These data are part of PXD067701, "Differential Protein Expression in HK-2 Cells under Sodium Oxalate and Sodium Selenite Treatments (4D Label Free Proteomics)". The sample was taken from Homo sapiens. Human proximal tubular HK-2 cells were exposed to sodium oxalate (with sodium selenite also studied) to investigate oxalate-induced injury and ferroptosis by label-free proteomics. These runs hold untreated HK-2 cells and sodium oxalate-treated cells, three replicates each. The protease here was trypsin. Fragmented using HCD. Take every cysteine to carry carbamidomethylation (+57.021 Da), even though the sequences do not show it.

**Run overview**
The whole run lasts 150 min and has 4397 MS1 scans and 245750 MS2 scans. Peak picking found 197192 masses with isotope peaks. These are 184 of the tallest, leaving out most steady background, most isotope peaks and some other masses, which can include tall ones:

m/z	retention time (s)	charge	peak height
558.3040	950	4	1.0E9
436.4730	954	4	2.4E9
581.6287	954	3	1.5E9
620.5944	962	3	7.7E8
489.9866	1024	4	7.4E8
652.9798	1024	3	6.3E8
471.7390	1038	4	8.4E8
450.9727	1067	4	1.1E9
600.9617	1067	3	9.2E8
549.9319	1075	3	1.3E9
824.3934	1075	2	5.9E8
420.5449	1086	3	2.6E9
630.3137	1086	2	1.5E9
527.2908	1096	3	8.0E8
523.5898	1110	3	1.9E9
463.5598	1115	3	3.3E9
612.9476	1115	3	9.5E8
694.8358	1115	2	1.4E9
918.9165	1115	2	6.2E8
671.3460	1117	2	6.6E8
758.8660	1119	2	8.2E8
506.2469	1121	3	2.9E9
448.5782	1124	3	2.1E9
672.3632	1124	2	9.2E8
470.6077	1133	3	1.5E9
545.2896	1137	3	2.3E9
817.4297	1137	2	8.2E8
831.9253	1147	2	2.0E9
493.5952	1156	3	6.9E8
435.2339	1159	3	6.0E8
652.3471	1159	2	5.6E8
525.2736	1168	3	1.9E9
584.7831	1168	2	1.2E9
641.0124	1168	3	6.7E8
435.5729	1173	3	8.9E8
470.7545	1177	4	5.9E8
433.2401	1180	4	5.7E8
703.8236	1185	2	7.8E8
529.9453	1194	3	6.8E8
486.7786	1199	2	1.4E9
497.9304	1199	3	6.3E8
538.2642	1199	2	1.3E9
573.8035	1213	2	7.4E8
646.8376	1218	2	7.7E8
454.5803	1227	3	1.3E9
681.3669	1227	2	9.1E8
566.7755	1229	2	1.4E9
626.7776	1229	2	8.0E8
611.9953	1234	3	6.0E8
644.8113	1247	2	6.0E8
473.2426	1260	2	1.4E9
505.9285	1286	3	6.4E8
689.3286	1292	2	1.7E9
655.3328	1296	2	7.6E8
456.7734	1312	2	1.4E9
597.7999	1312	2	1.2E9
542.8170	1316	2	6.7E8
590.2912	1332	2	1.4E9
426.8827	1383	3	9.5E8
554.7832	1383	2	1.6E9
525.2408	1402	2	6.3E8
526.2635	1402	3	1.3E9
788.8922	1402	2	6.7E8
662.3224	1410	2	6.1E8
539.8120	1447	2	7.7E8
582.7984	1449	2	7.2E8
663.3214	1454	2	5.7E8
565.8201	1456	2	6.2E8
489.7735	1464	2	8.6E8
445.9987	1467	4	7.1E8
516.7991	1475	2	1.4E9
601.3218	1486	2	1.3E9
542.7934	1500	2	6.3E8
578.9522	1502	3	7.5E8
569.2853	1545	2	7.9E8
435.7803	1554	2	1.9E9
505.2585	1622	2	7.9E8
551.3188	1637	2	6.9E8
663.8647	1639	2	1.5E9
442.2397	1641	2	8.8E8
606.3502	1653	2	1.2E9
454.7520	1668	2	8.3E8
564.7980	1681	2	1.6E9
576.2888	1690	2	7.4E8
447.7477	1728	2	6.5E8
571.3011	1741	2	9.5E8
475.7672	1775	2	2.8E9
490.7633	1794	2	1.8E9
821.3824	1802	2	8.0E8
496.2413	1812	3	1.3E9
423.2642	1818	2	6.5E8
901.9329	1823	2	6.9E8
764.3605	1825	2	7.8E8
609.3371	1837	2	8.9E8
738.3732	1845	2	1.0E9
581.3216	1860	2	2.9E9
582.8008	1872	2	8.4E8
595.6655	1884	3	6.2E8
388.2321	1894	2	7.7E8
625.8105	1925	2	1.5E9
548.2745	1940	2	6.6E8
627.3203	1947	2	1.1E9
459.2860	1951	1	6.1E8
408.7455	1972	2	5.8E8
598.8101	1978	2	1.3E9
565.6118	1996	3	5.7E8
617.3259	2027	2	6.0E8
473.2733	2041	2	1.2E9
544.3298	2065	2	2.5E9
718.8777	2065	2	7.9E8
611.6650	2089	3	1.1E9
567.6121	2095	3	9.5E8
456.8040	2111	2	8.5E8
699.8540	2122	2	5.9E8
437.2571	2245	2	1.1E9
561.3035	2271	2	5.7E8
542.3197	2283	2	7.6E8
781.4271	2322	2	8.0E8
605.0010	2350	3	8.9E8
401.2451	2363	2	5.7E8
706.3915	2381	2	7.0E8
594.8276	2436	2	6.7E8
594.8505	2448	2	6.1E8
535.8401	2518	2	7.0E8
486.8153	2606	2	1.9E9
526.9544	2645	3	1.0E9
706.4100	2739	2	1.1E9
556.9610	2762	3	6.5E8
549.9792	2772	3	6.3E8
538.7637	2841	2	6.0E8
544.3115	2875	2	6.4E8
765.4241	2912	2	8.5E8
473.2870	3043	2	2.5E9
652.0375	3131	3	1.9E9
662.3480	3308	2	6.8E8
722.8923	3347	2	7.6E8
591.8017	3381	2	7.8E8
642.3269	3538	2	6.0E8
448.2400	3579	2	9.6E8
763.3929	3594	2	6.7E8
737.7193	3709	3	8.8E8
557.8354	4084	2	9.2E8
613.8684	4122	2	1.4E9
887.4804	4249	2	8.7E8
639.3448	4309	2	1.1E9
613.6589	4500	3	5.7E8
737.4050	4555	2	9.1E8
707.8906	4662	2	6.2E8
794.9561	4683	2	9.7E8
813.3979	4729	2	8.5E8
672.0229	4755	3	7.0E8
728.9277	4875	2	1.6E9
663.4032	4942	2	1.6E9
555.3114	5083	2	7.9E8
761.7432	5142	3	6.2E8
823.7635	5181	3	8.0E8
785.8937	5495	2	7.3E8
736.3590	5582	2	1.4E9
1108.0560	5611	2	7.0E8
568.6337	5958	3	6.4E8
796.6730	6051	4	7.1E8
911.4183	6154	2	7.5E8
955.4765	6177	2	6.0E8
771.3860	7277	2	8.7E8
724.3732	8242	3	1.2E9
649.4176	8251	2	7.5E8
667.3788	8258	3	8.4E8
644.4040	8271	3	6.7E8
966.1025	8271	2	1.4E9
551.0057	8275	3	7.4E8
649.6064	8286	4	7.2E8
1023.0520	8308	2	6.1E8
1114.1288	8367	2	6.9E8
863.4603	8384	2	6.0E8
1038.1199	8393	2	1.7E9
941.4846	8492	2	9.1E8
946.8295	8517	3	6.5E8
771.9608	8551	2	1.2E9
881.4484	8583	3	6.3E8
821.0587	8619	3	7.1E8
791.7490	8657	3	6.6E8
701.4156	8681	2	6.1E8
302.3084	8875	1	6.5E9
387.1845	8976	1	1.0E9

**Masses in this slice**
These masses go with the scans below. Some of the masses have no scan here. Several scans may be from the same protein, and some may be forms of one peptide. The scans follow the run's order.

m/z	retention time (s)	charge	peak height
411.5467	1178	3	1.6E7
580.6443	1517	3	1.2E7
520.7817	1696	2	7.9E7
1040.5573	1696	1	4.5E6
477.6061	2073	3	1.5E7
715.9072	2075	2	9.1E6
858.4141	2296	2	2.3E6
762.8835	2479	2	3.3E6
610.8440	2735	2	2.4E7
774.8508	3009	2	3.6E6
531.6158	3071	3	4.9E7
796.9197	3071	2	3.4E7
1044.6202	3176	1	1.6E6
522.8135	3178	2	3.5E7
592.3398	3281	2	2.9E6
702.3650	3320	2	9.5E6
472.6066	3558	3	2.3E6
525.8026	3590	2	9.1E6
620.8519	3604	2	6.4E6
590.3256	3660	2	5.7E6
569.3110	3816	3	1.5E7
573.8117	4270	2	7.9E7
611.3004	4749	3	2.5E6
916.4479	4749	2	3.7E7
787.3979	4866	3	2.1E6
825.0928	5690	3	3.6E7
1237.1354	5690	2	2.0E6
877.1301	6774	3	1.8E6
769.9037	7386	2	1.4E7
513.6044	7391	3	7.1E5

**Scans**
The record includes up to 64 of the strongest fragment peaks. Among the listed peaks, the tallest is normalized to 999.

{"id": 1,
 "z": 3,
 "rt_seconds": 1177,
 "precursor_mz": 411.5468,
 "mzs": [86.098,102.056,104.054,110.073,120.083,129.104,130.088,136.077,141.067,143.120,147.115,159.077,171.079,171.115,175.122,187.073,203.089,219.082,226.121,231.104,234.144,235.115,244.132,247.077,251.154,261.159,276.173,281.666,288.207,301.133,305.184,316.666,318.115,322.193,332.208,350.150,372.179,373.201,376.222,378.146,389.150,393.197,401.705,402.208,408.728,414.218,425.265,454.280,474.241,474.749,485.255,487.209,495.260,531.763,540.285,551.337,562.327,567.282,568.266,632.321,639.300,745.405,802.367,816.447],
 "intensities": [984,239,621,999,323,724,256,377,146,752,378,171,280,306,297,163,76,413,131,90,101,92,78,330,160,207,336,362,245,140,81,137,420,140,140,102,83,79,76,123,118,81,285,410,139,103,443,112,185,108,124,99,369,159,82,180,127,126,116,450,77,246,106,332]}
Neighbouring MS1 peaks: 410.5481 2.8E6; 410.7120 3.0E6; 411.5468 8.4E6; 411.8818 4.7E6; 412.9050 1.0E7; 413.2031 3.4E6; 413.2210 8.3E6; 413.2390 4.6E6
Hits:
1. VADMALHYANK 0.99
Source protein: T-complex protein 1 subunit theta (CCT8, P50990)
Explained peaks:
ion	m/z
immonium L/I	86.098
immonium M	104.054
immonium H	110.073
y1-H2O	129.104
y1-NH3	130.088
immonium Y	136.077
a2	143.120
y1	147.115
internal AD-CO	159.077
b2	171.115
internal AD	187.073
internal MA	203.089
internal DM-CO	219.082
y2-NH3	244.132
internal DM	247.077
internal LH	251.154
y2	261.159
internal HY	301.133
y5++	316.666
internal ADM	318.115
internal ALH	322.193
y7++	408.728
internal LHY	414.218
y8++	474.241
internal ALHY	485.255
y4	495.260
y9++	531.763
y10++	567.282
y5	632.321
y6	745.405
y7	816.447

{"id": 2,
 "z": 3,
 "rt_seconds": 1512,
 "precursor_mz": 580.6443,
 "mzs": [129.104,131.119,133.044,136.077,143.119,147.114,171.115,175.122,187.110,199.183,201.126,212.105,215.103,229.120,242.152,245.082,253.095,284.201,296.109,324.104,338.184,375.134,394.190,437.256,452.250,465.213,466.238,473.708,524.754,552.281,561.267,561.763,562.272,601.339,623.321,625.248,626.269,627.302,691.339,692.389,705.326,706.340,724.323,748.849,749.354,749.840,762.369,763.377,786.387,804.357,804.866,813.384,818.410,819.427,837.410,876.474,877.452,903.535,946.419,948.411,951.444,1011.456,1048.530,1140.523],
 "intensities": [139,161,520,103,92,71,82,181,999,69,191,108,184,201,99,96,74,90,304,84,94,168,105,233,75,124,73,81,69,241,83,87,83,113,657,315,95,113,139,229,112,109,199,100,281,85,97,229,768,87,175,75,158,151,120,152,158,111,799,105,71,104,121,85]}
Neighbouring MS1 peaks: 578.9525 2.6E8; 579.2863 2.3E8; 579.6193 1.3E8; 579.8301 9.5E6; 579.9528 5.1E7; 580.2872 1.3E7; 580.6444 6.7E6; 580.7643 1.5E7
Hits:
1. KAHEILPNLVCCSAK 0.90
Source protein: T-complex protein 1 subunit theta (CCT8, P50990)
Explained peaks:
ion	m/z
y1-H2O	129.104
immonium C(cam)	133.044
y1	147.114
y2-NH3	201.126
b8++	452.250
y4	465.213
b4	466.238
y9++	524.754
y5	625.248
y6	724.323
y13-NH3++	762.369
y7	837.410
y8	951.444

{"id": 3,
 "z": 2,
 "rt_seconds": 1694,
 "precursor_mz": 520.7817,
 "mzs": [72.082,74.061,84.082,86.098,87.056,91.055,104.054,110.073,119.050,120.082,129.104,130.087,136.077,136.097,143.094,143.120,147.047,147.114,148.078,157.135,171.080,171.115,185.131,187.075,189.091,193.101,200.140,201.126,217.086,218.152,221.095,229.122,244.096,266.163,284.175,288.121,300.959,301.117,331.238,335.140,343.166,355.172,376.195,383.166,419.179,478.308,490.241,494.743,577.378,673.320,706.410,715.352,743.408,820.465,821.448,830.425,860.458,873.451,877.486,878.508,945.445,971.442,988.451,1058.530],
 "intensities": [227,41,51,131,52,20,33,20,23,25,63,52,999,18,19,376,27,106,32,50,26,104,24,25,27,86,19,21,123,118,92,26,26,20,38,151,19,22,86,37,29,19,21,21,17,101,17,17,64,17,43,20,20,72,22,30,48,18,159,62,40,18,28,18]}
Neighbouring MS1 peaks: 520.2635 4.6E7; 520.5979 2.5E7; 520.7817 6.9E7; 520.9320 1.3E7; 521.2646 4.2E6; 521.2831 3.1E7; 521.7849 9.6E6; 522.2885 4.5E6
Hits:
1. YGNEVFLAK 0.99
Source protein: T-complex protein 1 subunit theta (CCT8, P50990)
Explained peaks:
ion	m/z
immonium V	72.082
immonium K-NH3	84.082
immonium L/I	86.098
immonium N	87.056
immonium F	120.082
y1-H2O	129.104
y1-NH3	130.087
immonium Y	136.077
y1	147.114
internal LA-CO	157.135
internal LA	185.131
a2	193.101
y2-H2O	200.140
y2-NH3	201.126
y2	218.152
b2	221.095
internal EV	229.122
internal NE	244.096
internal GNE	301.117
y3	331.238
b3	335.140
internal NEV	343.166
y4	478.308
y5	577.378
y7	820.465
y8-NH3	860.458
y8	877.486

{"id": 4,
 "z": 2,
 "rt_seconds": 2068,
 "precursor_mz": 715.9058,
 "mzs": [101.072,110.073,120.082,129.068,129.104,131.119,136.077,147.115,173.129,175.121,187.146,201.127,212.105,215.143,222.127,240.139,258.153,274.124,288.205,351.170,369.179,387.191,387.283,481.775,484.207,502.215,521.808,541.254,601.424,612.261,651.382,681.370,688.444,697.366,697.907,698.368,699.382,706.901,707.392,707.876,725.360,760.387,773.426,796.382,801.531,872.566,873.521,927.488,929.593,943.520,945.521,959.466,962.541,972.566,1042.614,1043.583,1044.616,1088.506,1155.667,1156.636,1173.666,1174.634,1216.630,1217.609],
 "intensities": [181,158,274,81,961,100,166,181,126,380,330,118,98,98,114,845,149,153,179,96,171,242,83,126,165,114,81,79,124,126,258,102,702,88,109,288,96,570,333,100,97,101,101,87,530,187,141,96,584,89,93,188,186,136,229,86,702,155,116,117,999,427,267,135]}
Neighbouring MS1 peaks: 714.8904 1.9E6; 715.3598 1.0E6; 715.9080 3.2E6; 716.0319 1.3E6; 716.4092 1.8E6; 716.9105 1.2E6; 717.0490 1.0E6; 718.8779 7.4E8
Hits:
1. EKEDGAISTIVLR 0.99
Source protein: T-complex protein 1 subunit theta (CCT8, P50990)
Explained peaks:
ion	m/z
internal GA-CO	101.072
internal GA	129.068
internal IS-CO	173.129
y1	175.121
internal TI-CO	187.146
internal IS	201.127
internal TI	215.143
b2-H2O	240.139
y2	288.205
b3-H2O	369.179
b3	387.191
b4-H2O	484.207
b4	502.215
y12++	651.382
y6	688.444
precursor-H2O++	706.901
precursor-NH3++	707.392
b7-H2O	725.360
y7	801.531
y8	872.566
y9	929.593
y10	1044.616
y11-NH3	1156.636
y11	1173.666

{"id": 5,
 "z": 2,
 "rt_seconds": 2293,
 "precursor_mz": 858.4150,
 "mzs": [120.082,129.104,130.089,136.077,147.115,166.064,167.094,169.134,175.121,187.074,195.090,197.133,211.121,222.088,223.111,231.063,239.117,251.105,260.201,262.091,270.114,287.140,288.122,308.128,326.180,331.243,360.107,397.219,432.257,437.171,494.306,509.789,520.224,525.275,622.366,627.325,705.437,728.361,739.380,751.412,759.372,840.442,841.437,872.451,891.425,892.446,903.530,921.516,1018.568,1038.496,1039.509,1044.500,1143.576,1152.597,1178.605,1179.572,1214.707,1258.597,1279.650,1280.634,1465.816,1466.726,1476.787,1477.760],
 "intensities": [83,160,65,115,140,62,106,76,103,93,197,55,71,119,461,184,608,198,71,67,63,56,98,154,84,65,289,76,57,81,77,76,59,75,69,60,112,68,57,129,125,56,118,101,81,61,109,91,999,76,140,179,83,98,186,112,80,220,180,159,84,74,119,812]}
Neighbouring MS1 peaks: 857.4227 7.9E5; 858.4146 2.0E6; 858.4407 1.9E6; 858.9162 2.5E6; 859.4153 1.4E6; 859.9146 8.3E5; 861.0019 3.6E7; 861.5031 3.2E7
Hits:
1. SYGETCPGLEQYAIK 0.99
Source protein: T-complex protein 1 subunit theta (CCT8, P50990)
Explained peaks:
ion	m/z
y1-H2O	129.104
y1-NH3	130.089
immonium Y	136.077
y1	147.115
a2	223.111
b2	251.105
y2	260.201
internal GET-H2O	270.114
internal GET	288.122
b3	308.128
y3	331.243
b4	437.171
y4	494.306
y9++	509.789
internal PGLEQ	525.275
y5	622.366
y6	751.412
y8	921.516
y9	1018.568
y10	1178.605
y11	1279.650

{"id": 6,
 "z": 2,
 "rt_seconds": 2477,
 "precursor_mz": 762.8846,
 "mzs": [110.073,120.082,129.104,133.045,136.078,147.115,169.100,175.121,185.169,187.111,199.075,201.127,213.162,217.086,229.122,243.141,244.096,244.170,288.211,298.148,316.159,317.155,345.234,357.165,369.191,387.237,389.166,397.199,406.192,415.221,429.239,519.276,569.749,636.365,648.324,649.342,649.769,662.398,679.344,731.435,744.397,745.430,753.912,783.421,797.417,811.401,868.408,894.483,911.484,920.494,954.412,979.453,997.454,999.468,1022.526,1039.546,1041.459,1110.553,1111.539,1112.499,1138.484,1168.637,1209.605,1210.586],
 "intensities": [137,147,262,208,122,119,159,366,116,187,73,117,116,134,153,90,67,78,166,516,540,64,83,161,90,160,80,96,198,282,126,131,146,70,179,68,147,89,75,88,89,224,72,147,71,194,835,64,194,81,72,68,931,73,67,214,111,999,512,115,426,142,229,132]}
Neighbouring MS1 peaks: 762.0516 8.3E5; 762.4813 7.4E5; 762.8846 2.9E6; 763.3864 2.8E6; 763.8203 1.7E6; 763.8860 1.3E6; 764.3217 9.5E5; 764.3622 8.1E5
Hits:
1. VSEVIEGYEIACR 0.99
Source protein: T-complex protein 1 subunit theta (CCT8, P50990)
Explained peaks:
ion	m/z
immonium C(cam)	133.045
immonium Y	136.078
b2-H2O	169.100
y1	175.121
b2	187.111
b3	316.159
y3-NH3	389.166
y3	406.192
b4	415.221
internal SEVI	429.239
y4	519.276
y5	648.324
y7	868.408
y8-H2O	979.453
y8	997.454
y10	1209.605

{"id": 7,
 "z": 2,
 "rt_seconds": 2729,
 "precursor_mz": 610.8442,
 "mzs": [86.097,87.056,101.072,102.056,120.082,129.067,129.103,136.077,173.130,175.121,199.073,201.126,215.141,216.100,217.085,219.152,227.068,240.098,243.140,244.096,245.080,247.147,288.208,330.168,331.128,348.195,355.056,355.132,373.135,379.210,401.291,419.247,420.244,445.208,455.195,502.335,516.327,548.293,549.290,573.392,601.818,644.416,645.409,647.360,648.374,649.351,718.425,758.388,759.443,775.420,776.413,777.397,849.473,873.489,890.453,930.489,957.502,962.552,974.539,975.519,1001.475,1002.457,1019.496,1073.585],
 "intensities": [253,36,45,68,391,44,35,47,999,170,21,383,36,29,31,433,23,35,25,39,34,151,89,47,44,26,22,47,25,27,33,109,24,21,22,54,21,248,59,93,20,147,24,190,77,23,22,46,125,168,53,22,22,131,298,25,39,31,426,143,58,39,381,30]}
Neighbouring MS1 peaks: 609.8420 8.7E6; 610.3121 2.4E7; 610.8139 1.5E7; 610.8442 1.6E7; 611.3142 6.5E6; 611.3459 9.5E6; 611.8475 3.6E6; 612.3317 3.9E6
Hits:
1. FVTNDAATILR 0.99
Source protein: T-complex protein 1 subunit theta (CCT8, P50990)
Explained peaks:
ion	m/z
immonium L/I	86.097
immonium N	87.056
immonium F	120.082
y1	175.121
a2	219.152
b2	247.147
y2	288.208
internal TND	331.128
b3	348.195
y3	401.291
b4-NH3	445.208
y4	502.335
y6	644.416
y7	759.443
y8	873.489
y9-NH3	957.502
y9	974.539

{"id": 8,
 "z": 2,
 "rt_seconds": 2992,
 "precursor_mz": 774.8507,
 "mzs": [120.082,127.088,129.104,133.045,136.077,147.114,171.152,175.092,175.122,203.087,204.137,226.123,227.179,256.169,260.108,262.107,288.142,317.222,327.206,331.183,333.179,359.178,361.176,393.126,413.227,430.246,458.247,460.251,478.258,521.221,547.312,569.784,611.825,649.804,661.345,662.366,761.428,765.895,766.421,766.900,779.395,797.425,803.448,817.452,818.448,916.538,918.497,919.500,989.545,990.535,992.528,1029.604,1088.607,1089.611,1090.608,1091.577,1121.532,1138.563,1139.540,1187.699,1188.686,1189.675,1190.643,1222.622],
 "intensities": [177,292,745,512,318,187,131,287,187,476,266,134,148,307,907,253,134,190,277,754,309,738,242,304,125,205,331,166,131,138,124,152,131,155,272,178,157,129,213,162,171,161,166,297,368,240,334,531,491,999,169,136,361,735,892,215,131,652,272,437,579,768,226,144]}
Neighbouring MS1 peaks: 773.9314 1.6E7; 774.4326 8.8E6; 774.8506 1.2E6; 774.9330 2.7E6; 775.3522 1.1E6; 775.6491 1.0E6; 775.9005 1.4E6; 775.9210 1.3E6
Hits:
1. YSCPFDGMITETK 0.85
2. something else 0.15
Source protein: T-complex protein 1 subunit theta (CCT8, P50990)
Explained peaks:
ion	m/z
immonium F	120.082
y1-H2O	129.104
immonium C(cam)	133.045
immonium Y	136.077
y1	147.114
b3-H2O	393.126
y4-H2O	460.251
y4	478.258
y10++	569.784
y11++	649.804
y7	779.395
y10-NH3	1121.532
y10	1138.563

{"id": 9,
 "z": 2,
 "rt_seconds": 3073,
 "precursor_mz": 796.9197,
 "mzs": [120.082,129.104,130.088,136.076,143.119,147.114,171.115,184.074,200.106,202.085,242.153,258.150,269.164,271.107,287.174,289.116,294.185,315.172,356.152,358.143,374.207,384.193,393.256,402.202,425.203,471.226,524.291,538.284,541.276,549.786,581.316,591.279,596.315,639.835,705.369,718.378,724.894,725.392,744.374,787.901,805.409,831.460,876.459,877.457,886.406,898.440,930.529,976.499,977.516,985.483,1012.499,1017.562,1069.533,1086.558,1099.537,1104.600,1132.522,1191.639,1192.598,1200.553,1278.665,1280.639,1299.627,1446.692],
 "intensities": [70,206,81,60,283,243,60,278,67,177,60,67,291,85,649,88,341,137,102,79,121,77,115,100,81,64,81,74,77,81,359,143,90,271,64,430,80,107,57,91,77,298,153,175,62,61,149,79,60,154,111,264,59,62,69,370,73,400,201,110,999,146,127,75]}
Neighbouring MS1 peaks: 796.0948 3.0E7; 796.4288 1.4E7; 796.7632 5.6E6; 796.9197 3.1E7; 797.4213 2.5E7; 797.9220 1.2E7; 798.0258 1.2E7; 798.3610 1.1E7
Hits:
1. GSGISSSSVLHGMVFK 0.99
Source protein: T-complex protein 1 subunit theta (CCT8, P50990)
Explained peaks:
ion	m/z
immonium F	120.082
y1-H2O	129.104
y1-NH3	130.088
internal GI-CO	143.119
y1	147.114
internal GI	171.115
b3-H2O	184.074
b3	202.085
a4	287.174
y2	294.185
b4	315.172
a5	374.207
b5-H2O	384.193
y3	393.256
b5	402.202
internal HGMV	425.203
b6-H2O	471.226
y4	524.291
y5	581.316
y11++	596.315
y12++	639.835
y6	718.378
y14++	724.894
y14++ 13C	725.392
b9-H2O	744.374
precursor-H2O++	787.901
y7	831.460
y8	930.529
b11	1012.499
y9	1017.562
b12	1069.533
y10	1104.600
y11	1191.639
b13	1200.553
y12	1278.665
b14	1299.627
b15	1446.692

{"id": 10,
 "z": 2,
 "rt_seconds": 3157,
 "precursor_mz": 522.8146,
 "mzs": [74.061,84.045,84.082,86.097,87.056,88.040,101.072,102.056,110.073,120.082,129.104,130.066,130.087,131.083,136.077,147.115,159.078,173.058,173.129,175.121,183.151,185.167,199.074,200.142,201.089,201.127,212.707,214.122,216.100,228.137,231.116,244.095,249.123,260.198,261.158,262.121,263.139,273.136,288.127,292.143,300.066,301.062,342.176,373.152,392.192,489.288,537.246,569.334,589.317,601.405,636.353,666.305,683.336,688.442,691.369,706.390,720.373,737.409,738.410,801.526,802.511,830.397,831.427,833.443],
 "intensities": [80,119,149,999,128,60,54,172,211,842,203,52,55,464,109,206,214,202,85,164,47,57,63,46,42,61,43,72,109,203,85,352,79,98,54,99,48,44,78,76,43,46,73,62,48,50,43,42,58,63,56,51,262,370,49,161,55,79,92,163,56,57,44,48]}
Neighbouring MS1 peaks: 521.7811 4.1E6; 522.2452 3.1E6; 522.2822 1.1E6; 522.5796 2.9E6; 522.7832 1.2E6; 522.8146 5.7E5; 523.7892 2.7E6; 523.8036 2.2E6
Compared with scan 4, this peptide measures about 386.18 Da lighter. Recurring here: scan 4's y1, y6 and y7.
Hits:
1. DGAISTIVLR 0.99
Source protein: T-complex protein 1 subunit theta (CCT8, P50990)
Explained peaks:
ion	m/z
immonium T	74.061
immonium L/I	86.097
a1	88.040
b2	173.058
y1	175.121
a3	216.100
b3	244.095
y5	601.405
y6	688.442
y7	801.526

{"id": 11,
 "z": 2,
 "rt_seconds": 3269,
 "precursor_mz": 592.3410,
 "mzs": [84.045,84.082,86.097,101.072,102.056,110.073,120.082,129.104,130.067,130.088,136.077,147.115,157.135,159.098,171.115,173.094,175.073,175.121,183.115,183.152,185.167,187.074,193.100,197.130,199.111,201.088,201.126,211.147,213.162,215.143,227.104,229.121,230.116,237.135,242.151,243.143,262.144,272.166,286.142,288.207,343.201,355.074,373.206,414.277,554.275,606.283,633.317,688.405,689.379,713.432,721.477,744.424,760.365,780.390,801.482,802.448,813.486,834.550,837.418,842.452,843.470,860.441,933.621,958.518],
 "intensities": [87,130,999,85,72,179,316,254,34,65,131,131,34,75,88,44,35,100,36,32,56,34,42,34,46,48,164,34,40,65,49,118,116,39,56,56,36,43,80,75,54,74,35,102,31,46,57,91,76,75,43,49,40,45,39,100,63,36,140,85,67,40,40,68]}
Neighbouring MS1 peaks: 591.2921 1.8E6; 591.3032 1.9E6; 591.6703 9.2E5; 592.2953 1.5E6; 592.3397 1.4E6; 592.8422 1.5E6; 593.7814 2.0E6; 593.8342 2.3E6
Hits:
1. LDIEAEVPAVK 0.75
2. something else 0.25
Source protein: T-complex protein 1 subunit theta (CCT8, P50990), if the peptide is right
Explained peaks:
ion	m/z
immonium E-H2O	84.045
immonium K-NH3	84.082
immonium L/I	86.097
immonium E	102.056
y1-H2O	129.104
y1-NH3	130.088
y1	147.115
a2	201.126
b2	229.121
y4	414.277
y7	713.432

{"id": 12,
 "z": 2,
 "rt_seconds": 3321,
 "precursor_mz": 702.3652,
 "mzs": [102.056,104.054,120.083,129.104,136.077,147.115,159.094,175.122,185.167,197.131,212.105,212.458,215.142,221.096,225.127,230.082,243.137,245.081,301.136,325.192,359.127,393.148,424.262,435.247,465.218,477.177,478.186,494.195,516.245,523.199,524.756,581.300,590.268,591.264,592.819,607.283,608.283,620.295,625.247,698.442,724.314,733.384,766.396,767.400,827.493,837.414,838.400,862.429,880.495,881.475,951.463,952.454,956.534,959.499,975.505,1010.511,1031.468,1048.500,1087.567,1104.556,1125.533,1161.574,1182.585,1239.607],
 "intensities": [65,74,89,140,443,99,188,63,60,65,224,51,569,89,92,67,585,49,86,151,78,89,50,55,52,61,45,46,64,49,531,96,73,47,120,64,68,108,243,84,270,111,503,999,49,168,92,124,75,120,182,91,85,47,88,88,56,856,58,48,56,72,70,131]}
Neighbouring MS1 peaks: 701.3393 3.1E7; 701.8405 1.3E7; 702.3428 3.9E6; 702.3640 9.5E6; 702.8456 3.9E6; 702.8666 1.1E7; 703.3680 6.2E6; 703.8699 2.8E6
Compared with scan 2, this peptide measures about 336.20 Da lighter. Shared peaks include scan 2's y1, y4, y5, y6, y7, y8 and y9++.
Hits:
1. EILPNLVCCSAK 0.99
Source protein: T-complex protein 1 subunit theta (CCT8, P50990)
Explained peaks:
ion	m/z
a1	102.056
y1-H2O	129.104
y1	147.115
a2	215.142
b2-H2O	225.127
b2	243.137
internal LPN	325.192
internal PNLV	424.262
y4	465.218
y9-NH3++	516.245
y9++	524.756
y10++	581.300
y5	625.247
y6	724.314
y7	837.414
y8	951.463
y9-NH3	1031.468
y9	1048.500
y10	1161.574
b11-H2O	1239.607

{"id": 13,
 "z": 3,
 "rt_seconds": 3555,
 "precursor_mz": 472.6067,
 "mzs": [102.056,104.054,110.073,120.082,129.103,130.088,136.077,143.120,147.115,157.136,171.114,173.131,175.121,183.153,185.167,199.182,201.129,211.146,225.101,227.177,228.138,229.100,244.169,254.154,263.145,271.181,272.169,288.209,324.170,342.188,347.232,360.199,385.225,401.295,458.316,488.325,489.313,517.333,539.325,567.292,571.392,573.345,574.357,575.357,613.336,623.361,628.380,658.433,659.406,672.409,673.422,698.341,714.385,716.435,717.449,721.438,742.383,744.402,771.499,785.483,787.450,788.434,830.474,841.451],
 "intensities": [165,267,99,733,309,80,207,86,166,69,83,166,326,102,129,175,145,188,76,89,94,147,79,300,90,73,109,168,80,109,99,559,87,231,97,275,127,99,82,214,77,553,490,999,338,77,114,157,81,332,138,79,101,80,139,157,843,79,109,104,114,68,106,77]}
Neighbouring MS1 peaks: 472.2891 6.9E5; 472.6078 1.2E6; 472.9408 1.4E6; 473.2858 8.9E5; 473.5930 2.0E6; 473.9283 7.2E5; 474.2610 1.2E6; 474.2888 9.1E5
Hits:
1. LRDIDEVSSLLR 0.99
Source protein: T-complex protein 1 subunit theta (CCT8, P50990)
Explained peaks:
ion	m/z
immonium E	102.056
y1	175.121
y2-NH3	271.181
y2	288.209
b3	385.225
y3	401.295
y4	488.325
y5	575.357
b5	613.336
a6	714.385
b6	742.383
b7	841.451

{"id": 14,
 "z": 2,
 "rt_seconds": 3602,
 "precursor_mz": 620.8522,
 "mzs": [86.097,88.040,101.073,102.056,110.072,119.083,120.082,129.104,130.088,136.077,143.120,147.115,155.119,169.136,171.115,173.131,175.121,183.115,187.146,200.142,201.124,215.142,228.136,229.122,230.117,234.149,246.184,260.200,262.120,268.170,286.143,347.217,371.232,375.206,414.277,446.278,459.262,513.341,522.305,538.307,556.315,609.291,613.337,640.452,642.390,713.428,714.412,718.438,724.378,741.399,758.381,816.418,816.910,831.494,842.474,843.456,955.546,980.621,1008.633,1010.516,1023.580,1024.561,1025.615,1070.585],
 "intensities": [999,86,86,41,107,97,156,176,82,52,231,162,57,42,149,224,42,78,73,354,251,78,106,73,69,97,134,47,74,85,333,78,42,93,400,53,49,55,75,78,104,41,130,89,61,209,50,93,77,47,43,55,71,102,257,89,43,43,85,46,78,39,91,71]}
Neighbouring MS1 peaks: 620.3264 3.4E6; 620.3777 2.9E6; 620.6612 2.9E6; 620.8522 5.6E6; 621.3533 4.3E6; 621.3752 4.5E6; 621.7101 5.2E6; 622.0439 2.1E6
Hits:
1. GLDIEAEVPAVK 0.99
Source protein: T-complex protein 1 subunit theta (CCT8, P50990)
Explained peaks:
ion	m/z
immonium L/I	86.097
immonium D	88.040
immonium E	102.056
y1-H2O	129.104
y1-NH3	130.088
a2	143.120
y1	147.115
b2	171.115
internal LD-CO	201.124
internal LD	229.122
y2	246.184
internal VPA	268.170
b3	286.143
y4	414.277
y5	513.341
y6	642.390
y7	713.428
y8	842.474
y10	1070.585

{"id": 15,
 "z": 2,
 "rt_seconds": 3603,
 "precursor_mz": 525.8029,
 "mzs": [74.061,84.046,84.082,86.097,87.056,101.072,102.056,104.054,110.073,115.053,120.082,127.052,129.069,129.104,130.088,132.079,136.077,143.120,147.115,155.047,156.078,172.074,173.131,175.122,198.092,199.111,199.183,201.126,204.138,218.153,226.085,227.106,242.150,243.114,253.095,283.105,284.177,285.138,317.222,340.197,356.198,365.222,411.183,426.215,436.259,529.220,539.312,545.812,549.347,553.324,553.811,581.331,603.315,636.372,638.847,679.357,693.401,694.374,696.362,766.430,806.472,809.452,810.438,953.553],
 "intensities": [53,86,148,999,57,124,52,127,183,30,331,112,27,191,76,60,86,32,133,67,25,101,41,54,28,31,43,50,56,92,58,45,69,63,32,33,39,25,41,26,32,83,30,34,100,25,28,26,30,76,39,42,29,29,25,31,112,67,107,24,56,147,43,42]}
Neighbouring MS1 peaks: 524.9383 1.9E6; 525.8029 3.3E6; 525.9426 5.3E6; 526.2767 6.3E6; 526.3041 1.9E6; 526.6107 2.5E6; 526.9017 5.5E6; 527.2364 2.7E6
Hits:
1. AGILDTYLGK 0.99
Source protein: T-complex protein 1 subunit theta (CCT8, P50990)
Explained peaks:
ion	m/z
immonium T	74.061
immonium K-NH3	84.082
immonium L/I	86.097
a2	101.072
b2	129.069
y1-H2O	129.104
y1-NH3	130.088
immonium Y	136.077
y1	147.115
y2	204.138
b3	242.150
y3	317.222
y5	581.331
y6	696.362
y7	809.452

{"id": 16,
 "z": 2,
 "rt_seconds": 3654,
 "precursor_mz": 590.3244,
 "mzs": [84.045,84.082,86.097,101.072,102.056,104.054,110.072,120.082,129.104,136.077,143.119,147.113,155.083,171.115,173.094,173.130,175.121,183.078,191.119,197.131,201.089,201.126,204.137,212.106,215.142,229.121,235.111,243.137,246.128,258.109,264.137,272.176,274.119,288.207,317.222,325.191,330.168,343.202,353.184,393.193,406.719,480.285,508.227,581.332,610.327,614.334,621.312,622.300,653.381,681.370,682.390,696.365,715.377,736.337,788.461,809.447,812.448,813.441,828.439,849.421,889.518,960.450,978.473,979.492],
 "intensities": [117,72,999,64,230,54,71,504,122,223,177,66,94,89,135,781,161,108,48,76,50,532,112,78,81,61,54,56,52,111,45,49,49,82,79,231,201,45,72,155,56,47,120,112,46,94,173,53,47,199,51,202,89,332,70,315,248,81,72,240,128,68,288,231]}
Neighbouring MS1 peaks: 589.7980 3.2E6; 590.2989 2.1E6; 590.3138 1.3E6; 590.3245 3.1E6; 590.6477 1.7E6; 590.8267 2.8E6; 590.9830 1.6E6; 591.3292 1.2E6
Against scan 15, the neutral mass is about 129.04 Da heavier. The peaks in common include that scan's y1, y2, y3, y5, y6 and y7. Shifted by that mass: scan 15's b2 to 258.109 (b3 here).
Hits:
1. EAGILDTYLGK 0.99
Source protein: T-complex protein 1 subunit theta (CCT8, P50990)
Explained peaks:
ion	m/z
immonium E-H2O	84.045
immonium K-NH3	84.082
immonium L/I	86.097
a1	102.056
y1-H2O	129.104
immonium Y	136.077
y1	147.113
a2	173.094
b2-H2O	183.078
b2	201.089
y2	204.137
b3	258.109
y3	317.222
internal LDT	330.168
b4-H2O	353.184
y4	480.285
y5	581.332
y6	696.365
y7	809.447

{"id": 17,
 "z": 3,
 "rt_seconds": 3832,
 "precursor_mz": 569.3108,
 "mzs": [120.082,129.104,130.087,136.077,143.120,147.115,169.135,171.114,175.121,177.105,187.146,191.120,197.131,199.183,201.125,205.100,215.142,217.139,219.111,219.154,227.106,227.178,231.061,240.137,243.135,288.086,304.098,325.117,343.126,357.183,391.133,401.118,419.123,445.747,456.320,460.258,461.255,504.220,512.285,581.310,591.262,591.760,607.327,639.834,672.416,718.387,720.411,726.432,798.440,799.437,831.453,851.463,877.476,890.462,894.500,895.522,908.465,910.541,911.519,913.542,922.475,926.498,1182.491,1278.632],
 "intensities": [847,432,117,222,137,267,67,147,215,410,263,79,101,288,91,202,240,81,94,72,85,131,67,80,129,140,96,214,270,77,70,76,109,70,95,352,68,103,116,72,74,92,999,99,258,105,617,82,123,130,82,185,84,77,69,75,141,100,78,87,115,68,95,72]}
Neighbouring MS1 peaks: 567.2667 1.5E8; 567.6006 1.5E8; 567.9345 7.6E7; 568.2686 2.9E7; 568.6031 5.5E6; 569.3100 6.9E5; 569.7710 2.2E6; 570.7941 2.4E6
Against scan 9, this peptide measures about 113.09 Da heavier. Recurring here: scan 9's y1, y5, y6, y7 and y12++.
Hits:
1. LGSGISSSSVLHGMVFK 0.75
2. something else 0.25
Source protein: T-complex protein 1 subunit theta (CCT8, P50990), if the peptide is right
Explained peaks:
ion	m/z
immonium F	120.082
y1-H2O	129.104
y1-NH3	130.087
a2	143.120
y1	147.115
b2	171.114
y3++	197.131
b3-H2O	240.137
y5	581.310
y12++	639.834
y6	718.387
y7	831.453
y12	1278.632

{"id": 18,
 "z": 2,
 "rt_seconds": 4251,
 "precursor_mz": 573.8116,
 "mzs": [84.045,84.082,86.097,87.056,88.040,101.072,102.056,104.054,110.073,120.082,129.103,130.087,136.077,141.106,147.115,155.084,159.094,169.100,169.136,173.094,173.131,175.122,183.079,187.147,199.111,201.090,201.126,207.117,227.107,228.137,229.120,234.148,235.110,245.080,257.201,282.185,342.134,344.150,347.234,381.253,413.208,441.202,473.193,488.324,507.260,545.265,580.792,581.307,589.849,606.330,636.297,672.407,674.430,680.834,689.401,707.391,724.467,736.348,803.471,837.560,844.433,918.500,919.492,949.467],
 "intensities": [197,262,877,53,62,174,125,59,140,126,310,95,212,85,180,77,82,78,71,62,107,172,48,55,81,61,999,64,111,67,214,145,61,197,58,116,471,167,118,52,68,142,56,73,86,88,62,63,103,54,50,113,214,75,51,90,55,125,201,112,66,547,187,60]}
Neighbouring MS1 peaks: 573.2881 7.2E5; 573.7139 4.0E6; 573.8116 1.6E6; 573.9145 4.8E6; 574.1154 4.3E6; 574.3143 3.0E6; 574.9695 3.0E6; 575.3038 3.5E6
Relative to scan 13, this peptide measures about 269.19 Da lighter. The peaks in common include that scan's y1 and y4. Shifted by that mass: scan 13's b5 to 344.150 (b3 here), b6 to 473.193 (b4 here).
Hits:
1. DIDEVSSLLR 0.99
Source protein: T-complex protein 1 subunit theta (CCT8, P50990)
Explained peaks:
ion	m/z
immonium E-H2O	84.045
immonium L/I	86.097
a1	88.040
immonium E	102.056
y1	175.122
a2	201.126
b2	229.120
b3	344.150
b4	473.193
y4	488.324
y6	674.430
y7	803.471
y8	918.500

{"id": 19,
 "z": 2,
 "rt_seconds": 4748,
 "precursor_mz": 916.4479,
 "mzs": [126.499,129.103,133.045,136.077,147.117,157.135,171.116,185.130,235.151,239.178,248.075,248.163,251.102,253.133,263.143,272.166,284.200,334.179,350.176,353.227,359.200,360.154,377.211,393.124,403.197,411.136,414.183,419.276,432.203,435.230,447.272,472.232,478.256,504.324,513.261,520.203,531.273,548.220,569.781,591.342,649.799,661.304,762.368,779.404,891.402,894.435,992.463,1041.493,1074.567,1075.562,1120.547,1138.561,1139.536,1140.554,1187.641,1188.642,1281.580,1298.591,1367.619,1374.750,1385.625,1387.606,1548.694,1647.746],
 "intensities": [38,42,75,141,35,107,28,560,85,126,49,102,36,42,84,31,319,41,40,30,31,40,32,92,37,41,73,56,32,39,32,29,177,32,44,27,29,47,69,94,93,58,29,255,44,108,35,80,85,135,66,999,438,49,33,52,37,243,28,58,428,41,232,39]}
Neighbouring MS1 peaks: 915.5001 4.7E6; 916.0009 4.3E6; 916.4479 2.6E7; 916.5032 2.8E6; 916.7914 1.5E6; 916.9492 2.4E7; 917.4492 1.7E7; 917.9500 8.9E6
Compared with scan 8, this peptide measures about 283.19 Da heavier. Recurring here: that scan's y1, y4, y7, y10, y10++ and y11++.
Hits:
1. IAVYSCPFDGMITETK 0.99
Source protein: T-complex protein 1 subunit theta (CCT8, P50990)
Explained peaks:
ion	m/z
y1-H2O	129.103
immonium C(cam)	133.045
immonium Y	136.077
y1	147.117
a2	157.135
internal AV	171.116
b2	185.130
internal SC	248.075
y2	248.163
internal VY	263.143
b3	284.200
internal AVY	334.179
internal VYS	350.176
y3-H2O	359.200
y3	377.211
internal YSC-H2O	393.124
internal YSC	411.136
y4	478.256
internal PFDGM	548.220
y10++	569.781
y5	591.342
y11++	649.799
y7	779.404
y8	894.435
y10-H2O	1120.547
y10	1138.561
y11	1298.591
y12-H2O	1367.619
y12	1385.625
y13	1548.694
y14	1647.746

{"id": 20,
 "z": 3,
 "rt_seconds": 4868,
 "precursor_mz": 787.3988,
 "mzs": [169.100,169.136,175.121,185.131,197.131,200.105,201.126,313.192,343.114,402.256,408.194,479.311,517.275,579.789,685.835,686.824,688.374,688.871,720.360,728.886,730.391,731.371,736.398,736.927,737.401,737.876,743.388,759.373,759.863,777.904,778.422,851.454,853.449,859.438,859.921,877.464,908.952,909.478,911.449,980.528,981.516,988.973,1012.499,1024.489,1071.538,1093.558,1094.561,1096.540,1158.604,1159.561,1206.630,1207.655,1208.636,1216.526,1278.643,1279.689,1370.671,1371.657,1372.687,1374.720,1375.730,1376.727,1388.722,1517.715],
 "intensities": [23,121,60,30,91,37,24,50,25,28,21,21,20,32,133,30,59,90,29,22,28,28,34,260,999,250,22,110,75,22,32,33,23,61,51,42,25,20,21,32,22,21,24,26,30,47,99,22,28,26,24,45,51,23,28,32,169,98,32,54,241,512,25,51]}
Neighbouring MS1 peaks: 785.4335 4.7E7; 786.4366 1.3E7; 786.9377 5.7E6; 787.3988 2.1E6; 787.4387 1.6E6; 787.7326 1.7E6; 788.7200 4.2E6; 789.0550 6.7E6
Hits:
1. IAQACVSIFPDSGHFNVDNIR 0.99
Source protein: T-complex protein 1 subunit theta (CCT8, P50990)
Explained peaks:
ion	m/z
y1	175.121
b2	185.131
b3	313.192
y3	402.256
y4	517.275
y10++	579.789
y12++	685.835
y6	730.391
y13++	759.373
y7-H2O	859.438
y7	877.464
y16++	908.952
y17++	988.973
y18++	1024.489
y9	1071.538
y12	1370.671
y13	1517.715

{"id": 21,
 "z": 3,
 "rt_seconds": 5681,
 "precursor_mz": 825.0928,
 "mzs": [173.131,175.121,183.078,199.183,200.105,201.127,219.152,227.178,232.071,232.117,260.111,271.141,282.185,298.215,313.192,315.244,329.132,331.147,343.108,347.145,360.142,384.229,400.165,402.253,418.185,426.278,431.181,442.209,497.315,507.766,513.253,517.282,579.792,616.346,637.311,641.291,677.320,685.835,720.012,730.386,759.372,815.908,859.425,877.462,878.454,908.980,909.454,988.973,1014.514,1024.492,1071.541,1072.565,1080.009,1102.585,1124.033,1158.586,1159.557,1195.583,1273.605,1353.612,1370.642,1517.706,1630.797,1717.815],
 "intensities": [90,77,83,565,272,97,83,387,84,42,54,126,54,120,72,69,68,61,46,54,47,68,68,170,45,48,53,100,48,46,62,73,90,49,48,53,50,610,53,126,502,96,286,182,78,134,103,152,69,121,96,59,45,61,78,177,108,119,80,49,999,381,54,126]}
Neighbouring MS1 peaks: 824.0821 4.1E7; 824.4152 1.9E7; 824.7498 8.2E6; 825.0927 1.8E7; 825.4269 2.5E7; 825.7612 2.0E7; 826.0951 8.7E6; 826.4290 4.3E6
Compared with scan 20, this peptide measures about 113.08 Da heavier. Shared peaks include that scan's y9, y10++, y12, y12++, y13, y13++, y17++ and y18++. Moved by the same mass: scan 20's b2 to 298.215 (b3 here), b3 to 426.278 (b4 here).
Hits:
1. LIAQACVSIFPDSGHFNVDNIR 0.99
Source protein: T-complex protein 1 subunit theta (CCT8, P50990)
Explained peaks:
ion	m/z
internal SI-CO	173.131
y1	175.121
a2	199.183
internal AQ	200.105
internal SI	201.127
b2	227.178
internal CV	260.111
internal AQA	271.141
b3	298.215
internal IAQ	313.192
internal ACV	331.147
internal IAQA	384.229
y3	402.253
b4	426.278
b5	497.315
y8++	507.766
y4	517.282
y10++	579.792
y5	616.346
y11++	637.311
y12-NH3++	677.320
y12++	685.835
y6	730.386
y13++	759.372
y14++	815.908
y15++	859.425
y7	877.462
y17++	988.973
y8	1014.514
y18++	1024.492
y9	1071.541
y19-NH3++	1080.009
y20++	1124.033
y10	1158.586
y11	1273.605
y12-NH3	1353.612
y12	1370.642
y13	1517.706
y14	1630.797
y15	1717.815

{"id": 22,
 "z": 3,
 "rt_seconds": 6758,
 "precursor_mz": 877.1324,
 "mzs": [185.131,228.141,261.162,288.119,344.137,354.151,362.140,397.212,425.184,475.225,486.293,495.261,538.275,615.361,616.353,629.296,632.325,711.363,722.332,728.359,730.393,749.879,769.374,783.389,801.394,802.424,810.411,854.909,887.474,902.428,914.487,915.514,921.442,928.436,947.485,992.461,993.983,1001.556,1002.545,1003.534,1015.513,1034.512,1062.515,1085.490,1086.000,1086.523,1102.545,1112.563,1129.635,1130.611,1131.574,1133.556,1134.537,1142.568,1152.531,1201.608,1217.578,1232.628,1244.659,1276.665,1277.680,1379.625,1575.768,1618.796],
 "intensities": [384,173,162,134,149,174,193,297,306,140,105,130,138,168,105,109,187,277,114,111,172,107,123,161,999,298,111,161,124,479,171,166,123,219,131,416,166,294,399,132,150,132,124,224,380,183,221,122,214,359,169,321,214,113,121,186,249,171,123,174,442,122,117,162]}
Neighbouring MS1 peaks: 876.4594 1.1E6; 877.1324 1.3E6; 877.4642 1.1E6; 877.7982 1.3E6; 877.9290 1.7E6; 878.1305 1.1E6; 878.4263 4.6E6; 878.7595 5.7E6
Hits: unidentified

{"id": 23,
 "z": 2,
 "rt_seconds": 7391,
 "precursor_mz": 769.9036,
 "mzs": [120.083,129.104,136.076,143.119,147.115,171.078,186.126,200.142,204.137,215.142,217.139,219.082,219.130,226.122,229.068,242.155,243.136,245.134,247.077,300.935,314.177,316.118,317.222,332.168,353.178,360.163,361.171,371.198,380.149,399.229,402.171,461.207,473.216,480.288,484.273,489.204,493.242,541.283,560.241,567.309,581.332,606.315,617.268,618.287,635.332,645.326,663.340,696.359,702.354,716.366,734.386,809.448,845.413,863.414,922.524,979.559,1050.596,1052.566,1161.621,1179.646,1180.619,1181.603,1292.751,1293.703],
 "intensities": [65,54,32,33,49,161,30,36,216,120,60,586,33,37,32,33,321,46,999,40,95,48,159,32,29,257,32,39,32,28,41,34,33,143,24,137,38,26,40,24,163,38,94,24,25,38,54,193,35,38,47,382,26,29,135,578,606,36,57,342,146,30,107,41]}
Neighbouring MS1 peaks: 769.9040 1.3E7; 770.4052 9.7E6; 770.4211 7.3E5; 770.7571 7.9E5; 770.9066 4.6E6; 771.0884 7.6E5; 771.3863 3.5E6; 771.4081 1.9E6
Compared with scan 16, this peptide measures about 359.16 Da heavier. Shared peaks include that scan's y1, y2, y3, y4, y5, y6 and y7. Shifted by that mass: scan 16's b2 to 560.241 (b5 here), b3 to 617.268 (b6 here).
Hits:
1. DMLEAGILDTYLGK 0.99
Source protein: T-complex protein 1 subunit theta (CCT8, P50990)
Explained peaks:
ion	m/z
y1-H2O	129.104
immonium Y	136.076
y1	147.115
y2-H2O	186.126
y2	204.137
internal LE-CO	215.142
internal ML-CO	217.139
a2	219.082
b2-H2O	229.068
internal LE	243.136
internal ML	245.134
b2	247.077
internal LEA	314.177
y3	317.222
a3	332.168
b3	360.163
internal LEAG	371.198
internal DTY	380.149
internal GILD	399.229
y4	480.288
b4	489.204
b5	560.241
y5	581.332
b6	617.268
y6	696.359
y7	809.448
y8	922.524
y9	979.559
y10	1050.596
y11-H2O	1161.621
y11	1179.646

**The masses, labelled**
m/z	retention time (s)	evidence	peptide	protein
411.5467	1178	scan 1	VADMALHYANK	CCT8
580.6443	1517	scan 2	KAHEILPNLVCCSAK	CCT8
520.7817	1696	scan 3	YGNEVFLAK	CCT8
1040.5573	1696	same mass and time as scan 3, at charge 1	YGNEVFLAK	CCT8
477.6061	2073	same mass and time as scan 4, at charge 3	EKEDGAISTIVLR	CCT8
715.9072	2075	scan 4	EKEDGAISTIVLR	CCT8
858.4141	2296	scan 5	SYGETCPGLEQYAIK	CCT8
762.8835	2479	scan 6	VSEVIEGYEIACR	CCT8
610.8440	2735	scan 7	FVTNDAATILR	CCT8
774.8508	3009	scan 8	YSCPFDGMITETK	CCT8
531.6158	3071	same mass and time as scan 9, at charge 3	GSGISSSSVLHGMVFK	CCT8
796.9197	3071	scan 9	GSGISSSSVLHGMVFK	CCT8
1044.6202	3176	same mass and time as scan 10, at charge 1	DGAISTIVLR	CCT8
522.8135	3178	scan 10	DGAISTIVLR	CCT8
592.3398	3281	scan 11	LDIEAEVPAVK (uncertain)	CCT8, if the peptide is right
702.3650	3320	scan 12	EILPNLVCCSAK	CCT8
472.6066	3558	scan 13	LRDIDEVSSLLR	CCT8
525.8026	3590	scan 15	AGILDTYLGK	CCT8
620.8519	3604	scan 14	GLDIEAEVPAVK	CCT8
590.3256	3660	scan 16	EAGILDTYLGK	CCT8
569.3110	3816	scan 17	LGSGISSSSVLHGMVFK (uncertain)	CCT8, if the peptide is right
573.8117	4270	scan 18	DIDEVSSLLR	CCT8
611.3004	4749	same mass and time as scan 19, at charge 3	IAVYSCPFDGMITETK	CCT8
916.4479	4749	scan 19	IAVYSCPFDGMITETK	CCT8
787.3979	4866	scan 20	IAQACVSIFPDSGHFNVDNIR	CCT8
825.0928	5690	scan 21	LIAQACVSIFPDSGHFNVDNIR	CCT8
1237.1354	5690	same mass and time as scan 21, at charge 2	LIAQACVSIFPDSGHFNVDNIR	CCT8
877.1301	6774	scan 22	no label	-
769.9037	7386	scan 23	DMLEAGILDTYLGK	CCT8
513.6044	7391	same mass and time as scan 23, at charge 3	DMLEAGILDTYLGK	CCT8

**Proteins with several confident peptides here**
- Scans 1, 2, 3, 4, 5, 6, 7, 8, 9, 10, 12, 13, 14, 15, 16, 18, 19, 20, 21 and 23: 20 peptides of T-complex protein 1 subunit theta (CCT8, P50990). These scans cover residues 64-74, 125-152, 154-165, 173-203, 209-224, 239-254, 297-307, 366-378, 425-439 and 479-504 of its 548 residues. Scans 11 and 17 may belong here too.